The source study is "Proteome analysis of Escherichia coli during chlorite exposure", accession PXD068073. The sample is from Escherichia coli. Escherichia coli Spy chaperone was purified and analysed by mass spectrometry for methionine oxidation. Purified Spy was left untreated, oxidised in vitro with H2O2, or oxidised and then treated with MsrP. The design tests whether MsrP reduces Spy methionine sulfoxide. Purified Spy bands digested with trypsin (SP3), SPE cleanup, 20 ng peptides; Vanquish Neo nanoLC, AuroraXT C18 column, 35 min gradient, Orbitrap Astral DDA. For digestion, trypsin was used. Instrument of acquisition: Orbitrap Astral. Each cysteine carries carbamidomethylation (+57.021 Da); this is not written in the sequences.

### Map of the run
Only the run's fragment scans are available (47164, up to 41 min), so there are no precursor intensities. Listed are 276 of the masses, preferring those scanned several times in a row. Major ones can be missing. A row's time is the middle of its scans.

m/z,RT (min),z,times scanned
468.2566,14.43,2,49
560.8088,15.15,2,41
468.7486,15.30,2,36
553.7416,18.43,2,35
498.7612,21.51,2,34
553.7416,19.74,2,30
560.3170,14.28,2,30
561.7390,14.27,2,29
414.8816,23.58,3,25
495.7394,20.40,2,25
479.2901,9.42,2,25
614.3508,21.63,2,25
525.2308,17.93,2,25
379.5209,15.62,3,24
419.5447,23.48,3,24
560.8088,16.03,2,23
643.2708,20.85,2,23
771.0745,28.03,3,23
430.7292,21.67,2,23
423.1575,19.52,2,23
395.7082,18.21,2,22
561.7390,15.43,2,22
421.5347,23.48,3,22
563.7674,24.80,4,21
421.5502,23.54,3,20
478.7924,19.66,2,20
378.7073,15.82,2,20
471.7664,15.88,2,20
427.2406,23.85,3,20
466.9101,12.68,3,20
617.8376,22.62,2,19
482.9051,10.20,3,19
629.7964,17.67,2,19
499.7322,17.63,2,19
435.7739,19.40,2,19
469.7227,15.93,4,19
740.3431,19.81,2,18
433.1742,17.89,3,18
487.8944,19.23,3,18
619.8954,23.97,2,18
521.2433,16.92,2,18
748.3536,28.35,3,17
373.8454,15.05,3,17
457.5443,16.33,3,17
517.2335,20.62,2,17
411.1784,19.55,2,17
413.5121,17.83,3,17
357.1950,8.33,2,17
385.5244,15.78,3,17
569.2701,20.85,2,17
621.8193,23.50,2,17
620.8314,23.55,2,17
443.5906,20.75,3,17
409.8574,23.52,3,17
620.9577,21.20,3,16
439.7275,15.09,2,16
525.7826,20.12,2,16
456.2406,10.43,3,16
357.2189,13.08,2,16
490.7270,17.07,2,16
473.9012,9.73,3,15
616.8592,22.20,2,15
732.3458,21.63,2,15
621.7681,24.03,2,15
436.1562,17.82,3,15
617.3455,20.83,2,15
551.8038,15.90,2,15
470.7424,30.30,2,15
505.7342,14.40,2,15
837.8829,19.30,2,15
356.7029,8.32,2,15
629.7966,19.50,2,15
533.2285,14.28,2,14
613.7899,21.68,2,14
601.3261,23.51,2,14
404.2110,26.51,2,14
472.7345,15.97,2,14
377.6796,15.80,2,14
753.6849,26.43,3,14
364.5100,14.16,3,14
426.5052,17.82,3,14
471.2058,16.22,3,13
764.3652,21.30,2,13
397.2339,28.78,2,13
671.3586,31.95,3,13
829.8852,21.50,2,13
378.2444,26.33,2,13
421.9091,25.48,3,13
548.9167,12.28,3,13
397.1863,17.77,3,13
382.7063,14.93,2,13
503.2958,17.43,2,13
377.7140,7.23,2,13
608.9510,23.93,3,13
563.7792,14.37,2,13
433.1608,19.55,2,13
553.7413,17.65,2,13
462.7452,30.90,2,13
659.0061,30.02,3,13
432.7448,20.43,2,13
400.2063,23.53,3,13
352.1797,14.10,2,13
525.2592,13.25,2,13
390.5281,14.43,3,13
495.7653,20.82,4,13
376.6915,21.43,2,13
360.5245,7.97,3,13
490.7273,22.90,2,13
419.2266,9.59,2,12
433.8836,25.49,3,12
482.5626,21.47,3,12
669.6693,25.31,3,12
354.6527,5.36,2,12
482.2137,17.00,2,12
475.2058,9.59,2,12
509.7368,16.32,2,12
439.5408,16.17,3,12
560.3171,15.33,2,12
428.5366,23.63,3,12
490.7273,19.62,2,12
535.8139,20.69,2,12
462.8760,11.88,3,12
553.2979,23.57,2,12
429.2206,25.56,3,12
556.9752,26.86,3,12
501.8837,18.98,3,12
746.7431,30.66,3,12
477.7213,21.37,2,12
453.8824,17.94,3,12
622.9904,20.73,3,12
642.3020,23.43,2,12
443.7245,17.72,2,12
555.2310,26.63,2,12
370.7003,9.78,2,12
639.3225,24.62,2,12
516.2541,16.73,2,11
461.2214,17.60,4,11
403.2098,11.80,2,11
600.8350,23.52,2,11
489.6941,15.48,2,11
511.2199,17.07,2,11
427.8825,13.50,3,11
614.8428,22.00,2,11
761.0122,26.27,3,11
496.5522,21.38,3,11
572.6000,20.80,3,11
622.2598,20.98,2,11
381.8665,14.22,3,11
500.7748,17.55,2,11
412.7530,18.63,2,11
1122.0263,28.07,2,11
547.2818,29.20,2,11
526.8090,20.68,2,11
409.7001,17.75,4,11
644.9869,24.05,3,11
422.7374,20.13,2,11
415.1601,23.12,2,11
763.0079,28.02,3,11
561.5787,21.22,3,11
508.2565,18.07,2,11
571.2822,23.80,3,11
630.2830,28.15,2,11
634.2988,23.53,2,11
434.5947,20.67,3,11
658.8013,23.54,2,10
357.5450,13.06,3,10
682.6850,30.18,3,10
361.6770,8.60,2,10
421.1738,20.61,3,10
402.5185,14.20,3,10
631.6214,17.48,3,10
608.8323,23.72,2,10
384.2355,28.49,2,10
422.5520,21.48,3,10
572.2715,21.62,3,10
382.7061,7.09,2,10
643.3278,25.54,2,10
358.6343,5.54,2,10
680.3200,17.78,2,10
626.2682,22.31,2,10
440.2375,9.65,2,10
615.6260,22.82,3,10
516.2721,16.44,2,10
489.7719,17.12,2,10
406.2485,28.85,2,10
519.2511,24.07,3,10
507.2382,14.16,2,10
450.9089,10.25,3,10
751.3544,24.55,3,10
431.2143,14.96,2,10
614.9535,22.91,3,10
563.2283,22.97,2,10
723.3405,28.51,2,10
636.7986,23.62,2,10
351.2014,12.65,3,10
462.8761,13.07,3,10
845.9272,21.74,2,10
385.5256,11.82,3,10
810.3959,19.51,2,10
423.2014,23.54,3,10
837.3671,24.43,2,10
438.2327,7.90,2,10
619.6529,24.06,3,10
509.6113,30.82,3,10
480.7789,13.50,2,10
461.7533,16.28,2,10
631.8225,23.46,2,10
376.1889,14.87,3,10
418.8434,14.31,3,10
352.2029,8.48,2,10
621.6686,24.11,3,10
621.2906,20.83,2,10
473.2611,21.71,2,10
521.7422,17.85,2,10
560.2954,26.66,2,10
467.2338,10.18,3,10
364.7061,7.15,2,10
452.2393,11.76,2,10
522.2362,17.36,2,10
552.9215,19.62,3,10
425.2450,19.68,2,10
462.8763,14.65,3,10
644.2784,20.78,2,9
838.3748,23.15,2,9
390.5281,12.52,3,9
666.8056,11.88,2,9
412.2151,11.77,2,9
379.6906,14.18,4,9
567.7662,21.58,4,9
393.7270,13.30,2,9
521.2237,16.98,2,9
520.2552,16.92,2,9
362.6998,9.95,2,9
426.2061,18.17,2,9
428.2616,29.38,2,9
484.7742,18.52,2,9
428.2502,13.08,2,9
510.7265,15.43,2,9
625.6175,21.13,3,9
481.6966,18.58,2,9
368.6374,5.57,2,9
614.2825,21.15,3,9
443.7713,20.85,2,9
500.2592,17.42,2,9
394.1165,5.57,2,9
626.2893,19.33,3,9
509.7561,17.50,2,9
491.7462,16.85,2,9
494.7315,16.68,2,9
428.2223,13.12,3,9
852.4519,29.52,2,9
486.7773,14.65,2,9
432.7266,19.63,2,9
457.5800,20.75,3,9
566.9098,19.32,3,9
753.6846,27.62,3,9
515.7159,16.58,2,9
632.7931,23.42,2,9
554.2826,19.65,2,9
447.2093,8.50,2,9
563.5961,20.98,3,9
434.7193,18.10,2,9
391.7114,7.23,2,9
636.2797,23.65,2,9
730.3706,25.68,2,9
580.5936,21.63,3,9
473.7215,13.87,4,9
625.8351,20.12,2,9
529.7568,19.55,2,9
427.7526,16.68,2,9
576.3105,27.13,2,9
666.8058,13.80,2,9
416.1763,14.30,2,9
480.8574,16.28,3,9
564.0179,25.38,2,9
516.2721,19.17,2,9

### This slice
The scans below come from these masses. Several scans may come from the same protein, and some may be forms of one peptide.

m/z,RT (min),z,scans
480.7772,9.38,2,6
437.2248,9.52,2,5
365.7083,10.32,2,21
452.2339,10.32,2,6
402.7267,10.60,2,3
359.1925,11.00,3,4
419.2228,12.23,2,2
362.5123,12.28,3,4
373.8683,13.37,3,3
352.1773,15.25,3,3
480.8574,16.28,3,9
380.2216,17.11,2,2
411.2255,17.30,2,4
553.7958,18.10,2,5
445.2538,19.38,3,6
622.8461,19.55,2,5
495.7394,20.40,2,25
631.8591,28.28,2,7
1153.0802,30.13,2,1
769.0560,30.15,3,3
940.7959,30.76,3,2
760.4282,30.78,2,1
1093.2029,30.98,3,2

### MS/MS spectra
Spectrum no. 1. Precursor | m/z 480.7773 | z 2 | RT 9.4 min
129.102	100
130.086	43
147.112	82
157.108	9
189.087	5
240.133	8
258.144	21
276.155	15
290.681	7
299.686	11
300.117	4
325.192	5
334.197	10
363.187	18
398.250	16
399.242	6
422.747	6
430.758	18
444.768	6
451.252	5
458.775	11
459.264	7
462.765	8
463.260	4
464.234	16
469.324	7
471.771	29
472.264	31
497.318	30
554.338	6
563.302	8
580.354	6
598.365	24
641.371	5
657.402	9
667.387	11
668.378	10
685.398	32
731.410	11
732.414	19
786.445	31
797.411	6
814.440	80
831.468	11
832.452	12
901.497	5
Ion assignments: 147.112 y1 +K, 276.155 y2 +E, 363.187 y3 +S, 464.234 y4 +T, 563.302 y5 +V, 398.250 b3 +RLQ, 497.318 b4 +V, 598.365 b5 +T, 299.686 b5^2, 685.398 b6 +S, 814.440 b7 +E, 129.102 y1-H2O, 130.086 y1-NH3, 258.144 y2-H2O, 580.354 b5-H2O, 290.681 b5-H2O^2, 667.387 b6-H2O, 668.378 b6-NH3, 334.197 b6-H2O^2, 797.411 b7-NH3, 469.324 a4, 657.402 a6, 786.445 a7, 471.771 p-H2O^2, 472.264 p-NH3^2, 189.087 internal TS
Candidates:
* RLQVTSEK, probability 0.99

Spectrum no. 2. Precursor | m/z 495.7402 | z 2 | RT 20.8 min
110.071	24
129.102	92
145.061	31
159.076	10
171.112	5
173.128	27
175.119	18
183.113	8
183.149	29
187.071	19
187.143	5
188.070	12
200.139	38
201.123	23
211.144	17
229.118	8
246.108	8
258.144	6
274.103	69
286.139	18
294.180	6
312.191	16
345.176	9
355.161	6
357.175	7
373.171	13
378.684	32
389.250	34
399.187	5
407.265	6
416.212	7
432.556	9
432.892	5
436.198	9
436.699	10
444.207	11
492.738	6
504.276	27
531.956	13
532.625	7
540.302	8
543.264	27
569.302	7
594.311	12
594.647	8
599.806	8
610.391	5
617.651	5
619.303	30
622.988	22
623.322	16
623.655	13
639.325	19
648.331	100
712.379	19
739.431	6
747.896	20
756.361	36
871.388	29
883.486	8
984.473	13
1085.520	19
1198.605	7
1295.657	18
Ion assignments: no assignments
Candidates: not identified
Seems to contain ions of: ISGEVAKPLTLDHDDLTR [z=4] - 175.119 y1, 201.123 b2, 258.144 b3, 389.250 y3, 504.276 y4, 619.303 y5, 756.361 y6, 871.388 y7, 984.473 y8, 1085.520 y9, 1198.605 y10, 1295.657 y11

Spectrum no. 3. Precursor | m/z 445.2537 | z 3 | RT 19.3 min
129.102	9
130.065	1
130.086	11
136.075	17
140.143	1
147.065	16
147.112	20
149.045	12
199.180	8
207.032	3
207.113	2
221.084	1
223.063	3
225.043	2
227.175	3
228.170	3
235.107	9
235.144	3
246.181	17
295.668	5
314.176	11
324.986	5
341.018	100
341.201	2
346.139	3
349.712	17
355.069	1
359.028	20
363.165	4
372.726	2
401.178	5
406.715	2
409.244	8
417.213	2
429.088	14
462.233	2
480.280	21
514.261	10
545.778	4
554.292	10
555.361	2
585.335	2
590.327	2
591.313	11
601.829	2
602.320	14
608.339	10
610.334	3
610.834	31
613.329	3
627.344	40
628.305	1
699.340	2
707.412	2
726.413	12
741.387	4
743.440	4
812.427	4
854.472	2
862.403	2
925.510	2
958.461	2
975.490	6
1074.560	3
Ion assignments: 147.112 y1 +K, 246.181 y2 +V, 409.244 y3 +Y, 480.280 y4 +A, 608.339 y5 +Q, 707.412 y6 +V, 554.292 y9^2 +RED, 610.834 y10^2 +L, 227.175 b2 +IL, 627.344 b5 +RED, 314.176 b5^2, 726.413 b6 +V, 854.472 b7 +Q, 925.510 b8 +A, 129.102 y1-H2O, 130.086 y1-NH3, 228.170 y2-H2O, 591.313 y5-NH3, 545.778 y9-NH3^2, 601.829 y10-H2O^2, 602.320 y10-NH3^2, 199.180 a2, 207.113 internal AY-CO, 235.107 internal AY, 363.165 internal QAY, 401.178 internal RED, 462.233 internal VQAY, 514.261 internal LRED, 136.075 Imm-Y
Candidates:
* ILREDVQAYVK, probability 0.99

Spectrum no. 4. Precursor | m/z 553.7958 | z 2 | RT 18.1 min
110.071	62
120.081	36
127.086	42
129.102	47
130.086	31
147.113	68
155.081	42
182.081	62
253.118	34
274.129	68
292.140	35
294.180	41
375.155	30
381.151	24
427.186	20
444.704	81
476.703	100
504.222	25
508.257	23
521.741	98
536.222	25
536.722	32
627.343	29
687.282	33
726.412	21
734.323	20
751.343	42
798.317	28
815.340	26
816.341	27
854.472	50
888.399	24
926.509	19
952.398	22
Against scan 3, this peptide measures about 227.16 Da lighter. Shared peaks include that scan's b5, b6 and b7. Shifted by that mass: scan 3's y3 to 182.081 (y1 here), y4 to 253.118 (y2 here).
Ion assignments: 182.081 y1 +Y, 253.118 y2 +A, 627.343 b5, 726.412 b6 +V, 854.472 b7 +Q
Candidates:
* ILREDVQAY, probability 0.80

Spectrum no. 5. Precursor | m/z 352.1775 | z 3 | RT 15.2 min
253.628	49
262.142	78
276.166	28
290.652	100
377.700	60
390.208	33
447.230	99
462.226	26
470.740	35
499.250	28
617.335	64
Ion assignments: 276.166 y2 +TR, 390.208 y3 +N, 447.230 y4 +G, 617.335 y6 +GL, 377.700 y7^2 +H, 470.740 y8^2 +W, 499.250 y9^2 +G, 462.226 y8-NH3^2
Candidates:
* GGWHGLGNTR, probability 0.99

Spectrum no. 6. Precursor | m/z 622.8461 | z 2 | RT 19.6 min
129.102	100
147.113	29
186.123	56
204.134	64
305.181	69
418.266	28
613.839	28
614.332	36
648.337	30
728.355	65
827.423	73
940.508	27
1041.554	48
Ion assignments: 147.113 y1 +K, 204.134 y2 +G, 305.181 y3 +T, 418.266 y4 +L, 728.355 b6, 827.423 b7 +V, 940.508 b8 +L, 1041.554 b9 +T, 129.102 y1-H2O, 186.123 y2-H2O, 613.839 p-H2O^2, 614.332 p-NH3^2
Candidates:
* RDDEVIVLTGK, probability 0.99

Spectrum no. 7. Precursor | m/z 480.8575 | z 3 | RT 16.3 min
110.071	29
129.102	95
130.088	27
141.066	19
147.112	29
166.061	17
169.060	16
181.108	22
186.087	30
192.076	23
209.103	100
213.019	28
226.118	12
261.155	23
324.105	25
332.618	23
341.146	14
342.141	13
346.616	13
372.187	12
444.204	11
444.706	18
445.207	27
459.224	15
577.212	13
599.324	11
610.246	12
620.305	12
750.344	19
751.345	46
Ion assignments: no assignments
Candidates: no peptide assigned

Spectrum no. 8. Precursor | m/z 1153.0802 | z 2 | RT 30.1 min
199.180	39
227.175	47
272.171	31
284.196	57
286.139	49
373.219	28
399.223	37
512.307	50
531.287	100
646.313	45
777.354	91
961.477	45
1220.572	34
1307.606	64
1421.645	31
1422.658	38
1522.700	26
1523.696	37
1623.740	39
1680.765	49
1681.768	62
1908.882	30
Ion assignments: 272.171 y2 +PR, 373.219 y3 +T, 531.287 y5 +GT, 646.313 y6 +D, 777.354 y7 +M, 961.477 y9 +AI, 1220.572 y11 +CV, 1307.606 y12 +S, 1421.645 y13 +N, 1522.700 y14 +T, 1623.740 y15 +T, 1680.765 y16 +G, 1908.882 y18 +DL, 227.175 b2 +II, 284.196 b3 +G, 512.307 b5 +ID, 199.180 a2, 286.139 internal GID, 399.223 internal IGID, 1422.658 y13 13C, 1523.696 y14 13C, 1681.768 y16 13C
Candidates:
* IIGIDLGTTNSCVAIMDGTTPR, probability 0.99

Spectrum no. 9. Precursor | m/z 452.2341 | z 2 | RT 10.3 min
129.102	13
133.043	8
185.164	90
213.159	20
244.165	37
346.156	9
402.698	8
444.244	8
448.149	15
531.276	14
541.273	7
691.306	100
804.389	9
Ion assignments: 244.165 y2 +PK, 444.244 y4 +AE, 531.276 y5 +S, 691.306 y6 +C, 346.156 y6^2, 804.389 y7 +I, 402.698 y7^2, 213.159 b2 +VI, 129.102 y1-H2O, 185.164 a2, 448.149 internal CSAE, 133.043 Imm-C(cam)
Candidates:
* VICSAEPK, probability 0.99

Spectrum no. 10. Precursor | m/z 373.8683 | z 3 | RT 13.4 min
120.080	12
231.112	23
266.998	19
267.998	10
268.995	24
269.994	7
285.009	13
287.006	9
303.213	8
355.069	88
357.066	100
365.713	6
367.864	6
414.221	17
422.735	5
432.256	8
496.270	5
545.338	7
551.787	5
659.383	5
Ion assignments: 303.213 y2 +KR, 432.256 y3 +E, 545.338 y4 +L, 659.383 y5 +N, 365.713 y6^2 +A, 422.735 y7^2 +N, 496.270 y8^2 +F, 414.221 y7-NH3^2, 367.864 p-H2O^3, 120.080 Imm-F
Candidates:
* QFNANLEKR, probability 0.75

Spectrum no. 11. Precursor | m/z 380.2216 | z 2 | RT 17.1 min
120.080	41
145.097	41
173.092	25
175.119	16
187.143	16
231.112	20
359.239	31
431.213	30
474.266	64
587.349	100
Ion assignments: 175.119 y1 +R, 359.239 y3 +AL, 474.266 y4 +D, 587.349 y5 +L, 173.092 b2 +AT, 145.097 a2
Candidates:
* ATLDALR, probability 0.99

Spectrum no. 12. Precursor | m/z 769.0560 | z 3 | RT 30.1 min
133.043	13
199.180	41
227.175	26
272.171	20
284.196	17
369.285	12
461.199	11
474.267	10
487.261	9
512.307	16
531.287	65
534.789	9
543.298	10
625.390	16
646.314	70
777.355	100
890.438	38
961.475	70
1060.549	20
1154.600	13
The same neutral mass as scan 8, in a different charge state and at about the same time. Shared peaks include scan 8's b2, b3, b5, y2, y5, y6, y7 and y9.
Ion assignments: 272.171 y2 +PR, 474.267 y4 +TT, 531.287 y5 +G, 646.314 y6 +D, 777.355 y7 +M, 890.438 y8 +I, 961.475 y9 +A, 1060.549 y10 +V, 227.175 b2 +II, 284.196 b3 +G, 512.307 b5 +ID, 625.390 b6 +L, 199.180 a2, 133.043 Imm-C(cam)
Candidates:
* IIGIDLGTTNSCVAIMDGTTPR, probability 0.99

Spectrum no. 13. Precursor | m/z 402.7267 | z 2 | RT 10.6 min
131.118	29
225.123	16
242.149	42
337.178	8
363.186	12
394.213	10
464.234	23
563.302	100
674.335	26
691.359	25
Relative to scan 1, the neutral mass is about 156.10 Da lighter. Shared peaks include that scan's y3, y4 and y5. Moved by the same mass: scan 1's b3 to 242.149 (b2 here).
Ion assignments: 363.186 y3 +SEK, 464.234 y4 +T, 563.302 y5 +V, 691.359 y6 +Q, 242.149 b2 +LQ, 674.335 y6-NH3, 337.178 y6-H2O^2, 225.123 b2-NH3, 394.213 p-NH3^2
Candidates:
* LQVTSEK, probability 0.99

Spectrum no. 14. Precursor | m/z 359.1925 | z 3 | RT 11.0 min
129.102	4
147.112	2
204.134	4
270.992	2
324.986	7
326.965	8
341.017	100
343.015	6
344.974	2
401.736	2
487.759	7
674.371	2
Ion assignments: 147.112 y1 +K, 204.134 y2 +G, 674.371 y6, 401.736 y7^2 +K, 487.759 y9^2 +GD, 129.102 y1-H2O
Candidates:
* TGDKVELEGK, probability 0.90

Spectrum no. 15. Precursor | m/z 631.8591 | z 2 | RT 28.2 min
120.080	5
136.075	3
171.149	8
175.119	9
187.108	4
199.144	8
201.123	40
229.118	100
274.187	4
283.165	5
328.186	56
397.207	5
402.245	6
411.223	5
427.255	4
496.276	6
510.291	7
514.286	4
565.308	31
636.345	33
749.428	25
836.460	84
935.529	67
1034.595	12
Ion assignments: 175.119 y1 +R, 274.187 y2 +V, 402.245 y3 +Q, 565.308 y4 +Y, 636.345 y5 +A, 749.428 y6 +L, 836.460 y7 +S, 935.529 y8 +V, 1034.595 y9 +V, 229.118 b2 +DL, 328.186 b3 +V, 427.255 b4 +V, 514.286 b5 +S, 496.276 b5-H2O, 201.123 a2, 171.149 internal VV-CO, 187.108 internal VS, 199.144 internal VV, 136.075 Imm-Y
Candidates:
* DLVVSLAYQVR, probability 0.99

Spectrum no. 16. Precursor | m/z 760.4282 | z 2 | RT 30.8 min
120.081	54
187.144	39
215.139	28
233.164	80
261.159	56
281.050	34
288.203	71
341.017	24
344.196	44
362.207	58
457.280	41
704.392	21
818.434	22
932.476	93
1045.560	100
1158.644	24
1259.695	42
Ion assignments: 288.203 y2 +IR, 704.392 y6, 818.434 y7 +N, 932.476 y8 +N, 1045.560 y9 +I, 1158.644 y10 +I, 1259.695 y11 +T, 261.159 b2 +FI, 362.207 b3 +T, 344.196 b3-H2O, 457.280 b4-H2O, 233.164 a2, 187.144 internal IT-CO, 215.139 internal IT, 120.081 Imm-F
Candidates:
* FITIINNTLSDIR, probability 0.99

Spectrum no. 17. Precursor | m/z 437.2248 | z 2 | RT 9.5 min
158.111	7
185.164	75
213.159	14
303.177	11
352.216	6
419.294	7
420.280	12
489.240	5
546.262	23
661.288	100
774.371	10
Ion assignments: 303.177 y3 +GAR, 489.240 y5 +AD, 546.262 y6 +G, 661.288 y7 +D, 774.371 y8 +I, 213.159 b2 +VI, 185.164 a2
Candidates:
* VIDGADGAR, probability 0.99

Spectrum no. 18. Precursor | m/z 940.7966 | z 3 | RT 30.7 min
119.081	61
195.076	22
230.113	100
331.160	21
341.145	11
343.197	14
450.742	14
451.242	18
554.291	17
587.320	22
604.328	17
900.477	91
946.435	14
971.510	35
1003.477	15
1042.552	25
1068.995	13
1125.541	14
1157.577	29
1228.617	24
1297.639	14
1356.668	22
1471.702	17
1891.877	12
Ion assignments: 604.328 y5, 900.477 y8 +PAQ, 450.742 y8^2, 971.510 y9 +A, 1042.552 y10 +A, 1157.577 y11 +D, 1228.617 y12 +A, 1356.668 y14 +GA, 1471.702 y15 +D, 1891.877 y19, 946.435 y19^2, 230.113 b2 +TQ, 331.160 b3 +T, 554.291 b6-H2O, 343.197 internal TGAL
Candidates:
* TQTGALIMIFDSADGAADAAPAQAEEKK, probability 0.90

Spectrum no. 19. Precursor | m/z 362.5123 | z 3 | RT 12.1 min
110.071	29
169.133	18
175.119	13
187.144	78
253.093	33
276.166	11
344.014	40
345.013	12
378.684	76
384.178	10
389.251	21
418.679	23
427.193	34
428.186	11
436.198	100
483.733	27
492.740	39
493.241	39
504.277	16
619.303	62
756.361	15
Ion assignments: 175.119 y1 +R, 619.303 y5, 756.361 y6 +H, 378.684 y6^2, 492.740 y8^2 +DL, 483.733 y8-H2O^2, 110.071 Imm-H, 493.241 y8^2 13C
Candidates:
* TDLHTDVER, probability 0.90

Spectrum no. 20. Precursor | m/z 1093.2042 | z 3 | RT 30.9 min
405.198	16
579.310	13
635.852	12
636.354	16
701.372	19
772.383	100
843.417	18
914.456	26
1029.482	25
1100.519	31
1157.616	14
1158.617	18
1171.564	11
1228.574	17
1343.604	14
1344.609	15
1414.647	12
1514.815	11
Ion assignments: 405.198 y3 +EEK, 772.383 y7, 843.417 y8 +A, 914.456 y9 +A, 1029.482 y10 +D, 1100.519 y11 +A, 1171.564 y12 +A, 1228.574 y13 +G, 1343.604 y14 +D, 1414.647 y15 +A, 1157.616 b12, 579.310 b12^2, 635.852 b13^2 +I, 701.372 b14^2 +M, 1514.815 b15 +I, 636.354 b13^2 13C, 1158.617 b12 13C, 1344.609 y14 13C
Candidates:
* VSVGDKTQTGALIMIFDSADGAADAAPAQAEEK, probability 0.90

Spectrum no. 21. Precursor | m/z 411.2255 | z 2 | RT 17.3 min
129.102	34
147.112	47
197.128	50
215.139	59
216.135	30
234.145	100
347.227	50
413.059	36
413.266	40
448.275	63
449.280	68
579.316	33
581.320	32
Ion assignments: 147.112 y1 +K, 234.145 y2 +S, 347.227 y3 +I, 448.275 y4 +T, 579.316 y5 +M, 129.102 y1-H2O, 216.135 y2-H2O, 215.139 a2
Candidates:
* ELMTISK, probability 0.99

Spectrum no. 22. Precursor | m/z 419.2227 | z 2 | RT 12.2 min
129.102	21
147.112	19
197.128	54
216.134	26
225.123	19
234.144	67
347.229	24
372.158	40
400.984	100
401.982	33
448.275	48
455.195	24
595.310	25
Against scan 21, this peptide measures about 15.99 Da heavier. Shared peaks include scan 21's y1, y2, y3 and y4. Shifted by that mass: scan 21's y5 to 595.310.
Ion assignments: 147.112 y1 +K, 234.144 y2 +S, 347.229 y3 +I, 448.275 y4 +T, 595.310 y5 +M(ox), 129.102 y1-H2O, 216.134 y2-H2O, 225.123 b2-H2O, 372.158 b3-H2O
Candidates:
* ELM(ox)TISK, probability 0.99

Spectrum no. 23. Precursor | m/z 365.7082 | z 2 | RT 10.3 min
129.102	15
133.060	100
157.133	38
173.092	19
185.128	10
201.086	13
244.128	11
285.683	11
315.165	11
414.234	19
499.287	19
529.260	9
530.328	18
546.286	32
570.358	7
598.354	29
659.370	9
Ion assignments: 133.060 y1 +N, 546.286 y5, 659.370 y6 +L, 185.128 b2 +AL, 499.287 b5 +KDA, 598.354 b6 +V, 529.260 y5-NH3, 157.133 a2, 570.358 a6, 244.128 internal KD, 315.165 internal KDA, 414.234 internal KDAV
Candidates:
* ALKDAVN, probability 0.98

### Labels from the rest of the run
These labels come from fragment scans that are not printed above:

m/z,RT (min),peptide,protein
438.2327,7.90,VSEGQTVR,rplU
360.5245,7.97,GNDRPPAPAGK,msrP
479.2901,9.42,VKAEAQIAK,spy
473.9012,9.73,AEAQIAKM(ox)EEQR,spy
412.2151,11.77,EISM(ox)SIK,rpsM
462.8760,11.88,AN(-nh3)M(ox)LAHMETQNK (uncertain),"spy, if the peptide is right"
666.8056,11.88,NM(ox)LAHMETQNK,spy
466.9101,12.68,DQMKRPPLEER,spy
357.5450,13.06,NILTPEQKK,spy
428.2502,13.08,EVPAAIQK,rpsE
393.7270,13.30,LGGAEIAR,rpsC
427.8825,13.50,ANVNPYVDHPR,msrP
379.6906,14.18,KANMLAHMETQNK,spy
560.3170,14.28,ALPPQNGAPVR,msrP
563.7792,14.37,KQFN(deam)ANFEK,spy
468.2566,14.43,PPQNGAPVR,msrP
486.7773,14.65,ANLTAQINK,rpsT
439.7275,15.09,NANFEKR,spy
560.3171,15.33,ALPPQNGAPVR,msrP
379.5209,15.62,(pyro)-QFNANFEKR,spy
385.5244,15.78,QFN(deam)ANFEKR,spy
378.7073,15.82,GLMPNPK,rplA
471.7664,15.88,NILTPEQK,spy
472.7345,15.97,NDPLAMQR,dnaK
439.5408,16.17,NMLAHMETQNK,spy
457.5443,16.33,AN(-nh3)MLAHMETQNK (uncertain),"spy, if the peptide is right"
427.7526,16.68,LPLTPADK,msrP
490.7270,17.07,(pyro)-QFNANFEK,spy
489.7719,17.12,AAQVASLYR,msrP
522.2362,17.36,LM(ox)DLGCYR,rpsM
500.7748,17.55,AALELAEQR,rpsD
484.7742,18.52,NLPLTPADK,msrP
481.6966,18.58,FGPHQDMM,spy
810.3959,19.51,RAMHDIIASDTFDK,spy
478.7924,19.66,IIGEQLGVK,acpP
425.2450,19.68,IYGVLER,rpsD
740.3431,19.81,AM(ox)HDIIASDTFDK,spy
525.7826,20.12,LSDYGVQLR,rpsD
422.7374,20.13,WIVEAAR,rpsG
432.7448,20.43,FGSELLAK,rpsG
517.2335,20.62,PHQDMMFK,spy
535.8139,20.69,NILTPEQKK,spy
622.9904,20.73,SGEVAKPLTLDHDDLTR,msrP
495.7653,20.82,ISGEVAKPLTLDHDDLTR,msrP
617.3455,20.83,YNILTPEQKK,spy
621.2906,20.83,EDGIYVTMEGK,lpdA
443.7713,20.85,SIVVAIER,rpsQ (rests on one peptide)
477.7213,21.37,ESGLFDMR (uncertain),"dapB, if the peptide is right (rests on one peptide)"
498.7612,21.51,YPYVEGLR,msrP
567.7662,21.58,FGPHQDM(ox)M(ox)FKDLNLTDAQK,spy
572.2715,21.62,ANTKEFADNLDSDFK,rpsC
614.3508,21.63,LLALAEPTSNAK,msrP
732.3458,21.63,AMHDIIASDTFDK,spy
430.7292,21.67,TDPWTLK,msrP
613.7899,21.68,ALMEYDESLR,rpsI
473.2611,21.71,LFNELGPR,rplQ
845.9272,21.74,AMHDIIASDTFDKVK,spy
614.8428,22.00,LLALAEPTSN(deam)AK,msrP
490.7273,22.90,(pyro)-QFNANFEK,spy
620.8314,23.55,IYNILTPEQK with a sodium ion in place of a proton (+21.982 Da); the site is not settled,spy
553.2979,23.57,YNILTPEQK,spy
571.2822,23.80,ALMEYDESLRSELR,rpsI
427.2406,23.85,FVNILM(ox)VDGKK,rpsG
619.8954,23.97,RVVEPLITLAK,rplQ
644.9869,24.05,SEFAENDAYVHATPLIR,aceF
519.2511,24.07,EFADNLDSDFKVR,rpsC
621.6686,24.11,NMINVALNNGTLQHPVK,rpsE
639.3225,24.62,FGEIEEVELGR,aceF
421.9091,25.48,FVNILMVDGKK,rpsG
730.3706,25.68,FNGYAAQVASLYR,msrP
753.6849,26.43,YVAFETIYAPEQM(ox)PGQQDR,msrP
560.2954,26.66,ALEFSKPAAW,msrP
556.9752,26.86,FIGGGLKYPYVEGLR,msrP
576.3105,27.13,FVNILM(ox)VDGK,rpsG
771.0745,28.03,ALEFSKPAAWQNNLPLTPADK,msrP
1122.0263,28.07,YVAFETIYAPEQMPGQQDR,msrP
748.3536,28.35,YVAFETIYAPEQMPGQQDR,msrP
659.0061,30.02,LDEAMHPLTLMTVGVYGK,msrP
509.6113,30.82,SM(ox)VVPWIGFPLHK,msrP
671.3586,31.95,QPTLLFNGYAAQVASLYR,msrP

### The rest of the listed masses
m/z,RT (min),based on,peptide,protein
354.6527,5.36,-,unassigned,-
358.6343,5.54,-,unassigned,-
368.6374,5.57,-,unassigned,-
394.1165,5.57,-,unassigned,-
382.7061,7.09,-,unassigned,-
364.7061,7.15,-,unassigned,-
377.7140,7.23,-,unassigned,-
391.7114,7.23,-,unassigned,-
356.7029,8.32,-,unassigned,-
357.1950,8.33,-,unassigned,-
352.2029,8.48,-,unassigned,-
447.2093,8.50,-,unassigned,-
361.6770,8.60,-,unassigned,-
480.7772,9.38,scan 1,RLQVTSEK,crp
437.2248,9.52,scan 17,VIDGADGAR,aceF
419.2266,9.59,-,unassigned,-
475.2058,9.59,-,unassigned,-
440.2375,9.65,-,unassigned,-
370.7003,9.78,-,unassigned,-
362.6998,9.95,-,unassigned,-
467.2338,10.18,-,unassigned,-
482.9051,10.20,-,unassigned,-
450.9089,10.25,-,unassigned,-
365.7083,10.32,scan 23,ALKDAVN,hupB
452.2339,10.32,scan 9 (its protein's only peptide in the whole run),VICSAEPK,rpmJ (rests on one peptide)
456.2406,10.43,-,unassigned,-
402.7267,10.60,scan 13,LQVTSEK,crp
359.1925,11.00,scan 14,TGDKVELEGK,ihfB
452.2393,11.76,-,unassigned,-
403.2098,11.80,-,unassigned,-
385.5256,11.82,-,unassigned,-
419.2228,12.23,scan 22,ELM(ox)TISK,aceF
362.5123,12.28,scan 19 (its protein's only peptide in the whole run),TDLHTDVER,xerC (rests on one peptide)
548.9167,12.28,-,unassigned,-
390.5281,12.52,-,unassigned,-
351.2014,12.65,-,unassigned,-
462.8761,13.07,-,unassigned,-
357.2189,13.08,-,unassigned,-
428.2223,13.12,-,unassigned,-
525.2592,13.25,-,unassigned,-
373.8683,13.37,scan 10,QFNANLEKR (uncertain),-
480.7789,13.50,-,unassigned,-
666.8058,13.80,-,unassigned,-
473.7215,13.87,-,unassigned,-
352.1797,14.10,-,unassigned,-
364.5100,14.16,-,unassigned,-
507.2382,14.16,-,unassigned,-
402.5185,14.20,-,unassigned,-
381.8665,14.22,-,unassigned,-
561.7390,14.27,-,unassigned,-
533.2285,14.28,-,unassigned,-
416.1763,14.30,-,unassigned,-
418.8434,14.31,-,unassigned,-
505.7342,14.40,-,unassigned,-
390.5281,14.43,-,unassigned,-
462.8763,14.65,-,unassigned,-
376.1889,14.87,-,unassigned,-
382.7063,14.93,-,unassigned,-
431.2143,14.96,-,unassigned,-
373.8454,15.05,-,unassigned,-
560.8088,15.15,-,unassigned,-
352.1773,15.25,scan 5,GGWHGLGNTR,obg (or a close relative)
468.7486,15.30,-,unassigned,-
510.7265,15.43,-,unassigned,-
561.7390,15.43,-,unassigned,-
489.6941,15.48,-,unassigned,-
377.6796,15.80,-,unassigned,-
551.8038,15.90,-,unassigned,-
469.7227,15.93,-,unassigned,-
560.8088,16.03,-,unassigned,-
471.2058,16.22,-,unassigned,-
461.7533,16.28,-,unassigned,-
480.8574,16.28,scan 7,unassigned,-
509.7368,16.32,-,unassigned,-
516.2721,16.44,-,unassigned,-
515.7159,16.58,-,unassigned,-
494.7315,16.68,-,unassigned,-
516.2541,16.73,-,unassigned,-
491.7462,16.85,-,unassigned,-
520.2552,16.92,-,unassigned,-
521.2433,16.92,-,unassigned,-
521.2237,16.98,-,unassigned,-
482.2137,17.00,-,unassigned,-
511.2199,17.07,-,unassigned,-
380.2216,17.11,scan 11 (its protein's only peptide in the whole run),ATLDALR,hybG (rests on one peptide)
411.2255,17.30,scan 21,ELMTISK,aceF
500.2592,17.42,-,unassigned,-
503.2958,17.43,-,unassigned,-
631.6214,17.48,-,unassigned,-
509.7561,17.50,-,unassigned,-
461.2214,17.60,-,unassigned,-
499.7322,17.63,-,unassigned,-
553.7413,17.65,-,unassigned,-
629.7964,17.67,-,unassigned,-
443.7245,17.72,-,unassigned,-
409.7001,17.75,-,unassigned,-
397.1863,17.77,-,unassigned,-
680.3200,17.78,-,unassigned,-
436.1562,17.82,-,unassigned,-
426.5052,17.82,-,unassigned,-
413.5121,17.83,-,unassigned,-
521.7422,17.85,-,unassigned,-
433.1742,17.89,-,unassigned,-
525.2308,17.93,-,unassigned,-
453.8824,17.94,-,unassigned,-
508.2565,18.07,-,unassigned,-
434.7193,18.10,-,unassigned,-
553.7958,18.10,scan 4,ILREDVQAY (uncertain),"aceF, if the peptide is right"
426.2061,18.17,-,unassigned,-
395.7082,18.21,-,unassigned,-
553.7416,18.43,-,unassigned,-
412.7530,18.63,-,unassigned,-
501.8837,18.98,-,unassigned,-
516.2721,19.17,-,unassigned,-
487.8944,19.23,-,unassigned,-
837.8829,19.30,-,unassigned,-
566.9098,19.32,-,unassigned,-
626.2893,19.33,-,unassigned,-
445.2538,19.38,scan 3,ILREDVQAYVK,aceF
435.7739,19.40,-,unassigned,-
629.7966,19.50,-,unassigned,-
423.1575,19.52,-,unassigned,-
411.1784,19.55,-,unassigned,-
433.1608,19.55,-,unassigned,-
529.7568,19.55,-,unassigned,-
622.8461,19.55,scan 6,RDDEVIVLTGK,rplX
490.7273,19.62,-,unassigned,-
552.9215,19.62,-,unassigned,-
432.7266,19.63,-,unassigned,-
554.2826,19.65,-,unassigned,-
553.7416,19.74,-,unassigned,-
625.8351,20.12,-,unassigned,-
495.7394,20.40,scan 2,unassigned,-
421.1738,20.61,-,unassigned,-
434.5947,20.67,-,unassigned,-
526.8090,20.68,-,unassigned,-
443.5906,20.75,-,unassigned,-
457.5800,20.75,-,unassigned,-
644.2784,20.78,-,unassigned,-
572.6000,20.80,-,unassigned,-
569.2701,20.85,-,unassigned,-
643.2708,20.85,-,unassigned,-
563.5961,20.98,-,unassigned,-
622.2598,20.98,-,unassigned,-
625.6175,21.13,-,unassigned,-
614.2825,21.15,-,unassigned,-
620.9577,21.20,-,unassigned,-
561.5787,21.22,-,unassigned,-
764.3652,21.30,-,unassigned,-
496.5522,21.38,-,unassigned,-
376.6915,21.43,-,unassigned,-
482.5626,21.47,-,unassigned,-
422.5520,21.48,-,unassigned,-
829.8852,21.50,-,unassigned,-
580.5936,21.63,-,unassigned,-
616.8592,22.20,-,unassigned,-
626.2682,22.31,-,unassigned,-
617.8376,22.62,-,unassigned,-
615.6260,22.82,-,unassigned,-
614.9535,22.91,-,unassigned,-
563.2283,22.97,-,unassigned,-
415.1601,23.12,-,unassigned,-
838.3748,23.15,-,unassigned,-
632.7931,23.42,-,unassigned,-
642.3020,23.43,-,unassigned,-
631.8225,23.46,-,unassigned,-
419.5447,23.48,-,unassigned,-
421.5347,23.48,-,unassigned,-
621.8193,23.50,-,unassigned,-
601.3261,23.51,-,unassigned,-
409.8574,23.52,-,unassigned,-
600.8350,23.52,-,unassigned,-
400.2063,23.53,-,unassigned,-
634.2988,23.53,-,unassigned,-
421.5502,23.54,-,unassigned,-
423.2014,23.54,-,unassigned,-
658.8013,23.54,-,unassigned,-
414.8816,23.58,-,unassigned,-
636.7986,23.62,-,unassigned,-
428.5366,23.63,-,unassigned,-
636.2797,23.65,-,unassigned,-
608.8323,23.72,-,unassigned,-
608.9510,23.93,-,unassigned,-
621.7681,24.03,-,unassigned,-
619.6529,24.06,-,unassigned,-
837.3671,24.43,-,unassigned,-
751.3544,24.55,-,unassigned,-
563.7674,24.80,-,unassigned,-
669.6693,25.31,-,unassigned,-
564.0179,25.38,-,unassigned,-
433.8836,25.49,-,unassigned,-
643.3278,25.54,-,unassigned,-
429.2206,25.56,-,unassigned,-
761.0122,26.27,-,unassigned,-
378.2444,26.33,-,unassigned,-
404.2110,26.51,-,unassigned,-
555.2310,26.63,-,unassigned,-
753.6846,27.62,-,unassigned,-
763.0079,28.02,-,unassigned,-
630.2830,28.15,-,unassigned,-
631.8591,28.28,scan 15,DLVVSLAYQVR,slyD
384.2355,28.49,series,"probably an ethoxylated polymer, one of a series with steps of C2H4O",-
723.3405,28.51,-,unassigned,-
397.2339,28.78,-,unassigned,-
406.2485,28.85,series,"probably an ethoxylated polymer, one of a series with steps of C2H4O",-
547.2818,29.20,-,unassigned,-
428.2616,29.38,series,"probably an ethoxylated polymer, one of a series with steps of C2H4O",-
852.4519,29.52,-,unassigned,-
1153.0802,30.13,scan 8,IIGIDLGTTNSCVAIMDGTTPR,dnaK
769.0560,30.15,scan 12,IIGIDLGTTNSCVAIMDGTTPR,dnaK
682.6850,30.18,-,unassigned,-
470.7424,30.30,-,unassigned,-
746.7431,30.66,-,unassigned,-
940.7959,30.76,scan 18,TQTGALIMIFDSADGAADAAPAQAEEKK,aceF
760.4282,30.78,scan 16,FITIINNTLSDIR,aceF
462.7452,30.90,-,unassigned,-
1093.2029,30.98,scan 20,VSVGDKTQTGALIMIFDSADGAADAAPAQAEEK,aceF

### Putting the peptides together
- Scans 1 and 13: 2 peptides of cAMP-activated global transcriptional regulator CRP (crp, P0ACK0). These scans cover residues 124-131 of its 210 residues.
- Scans 3, 16, 17, 18, 20, 21 and 22: 6 peptides of Dihydrolipoyllysine-residue acetyltransferase component of pyruvate dehydrogenase complex (aceF, P06959). These scans cover residues 59-92, 356-366, 525-531 and 605-626 of its 630 residues. Scan 4 may belong here too.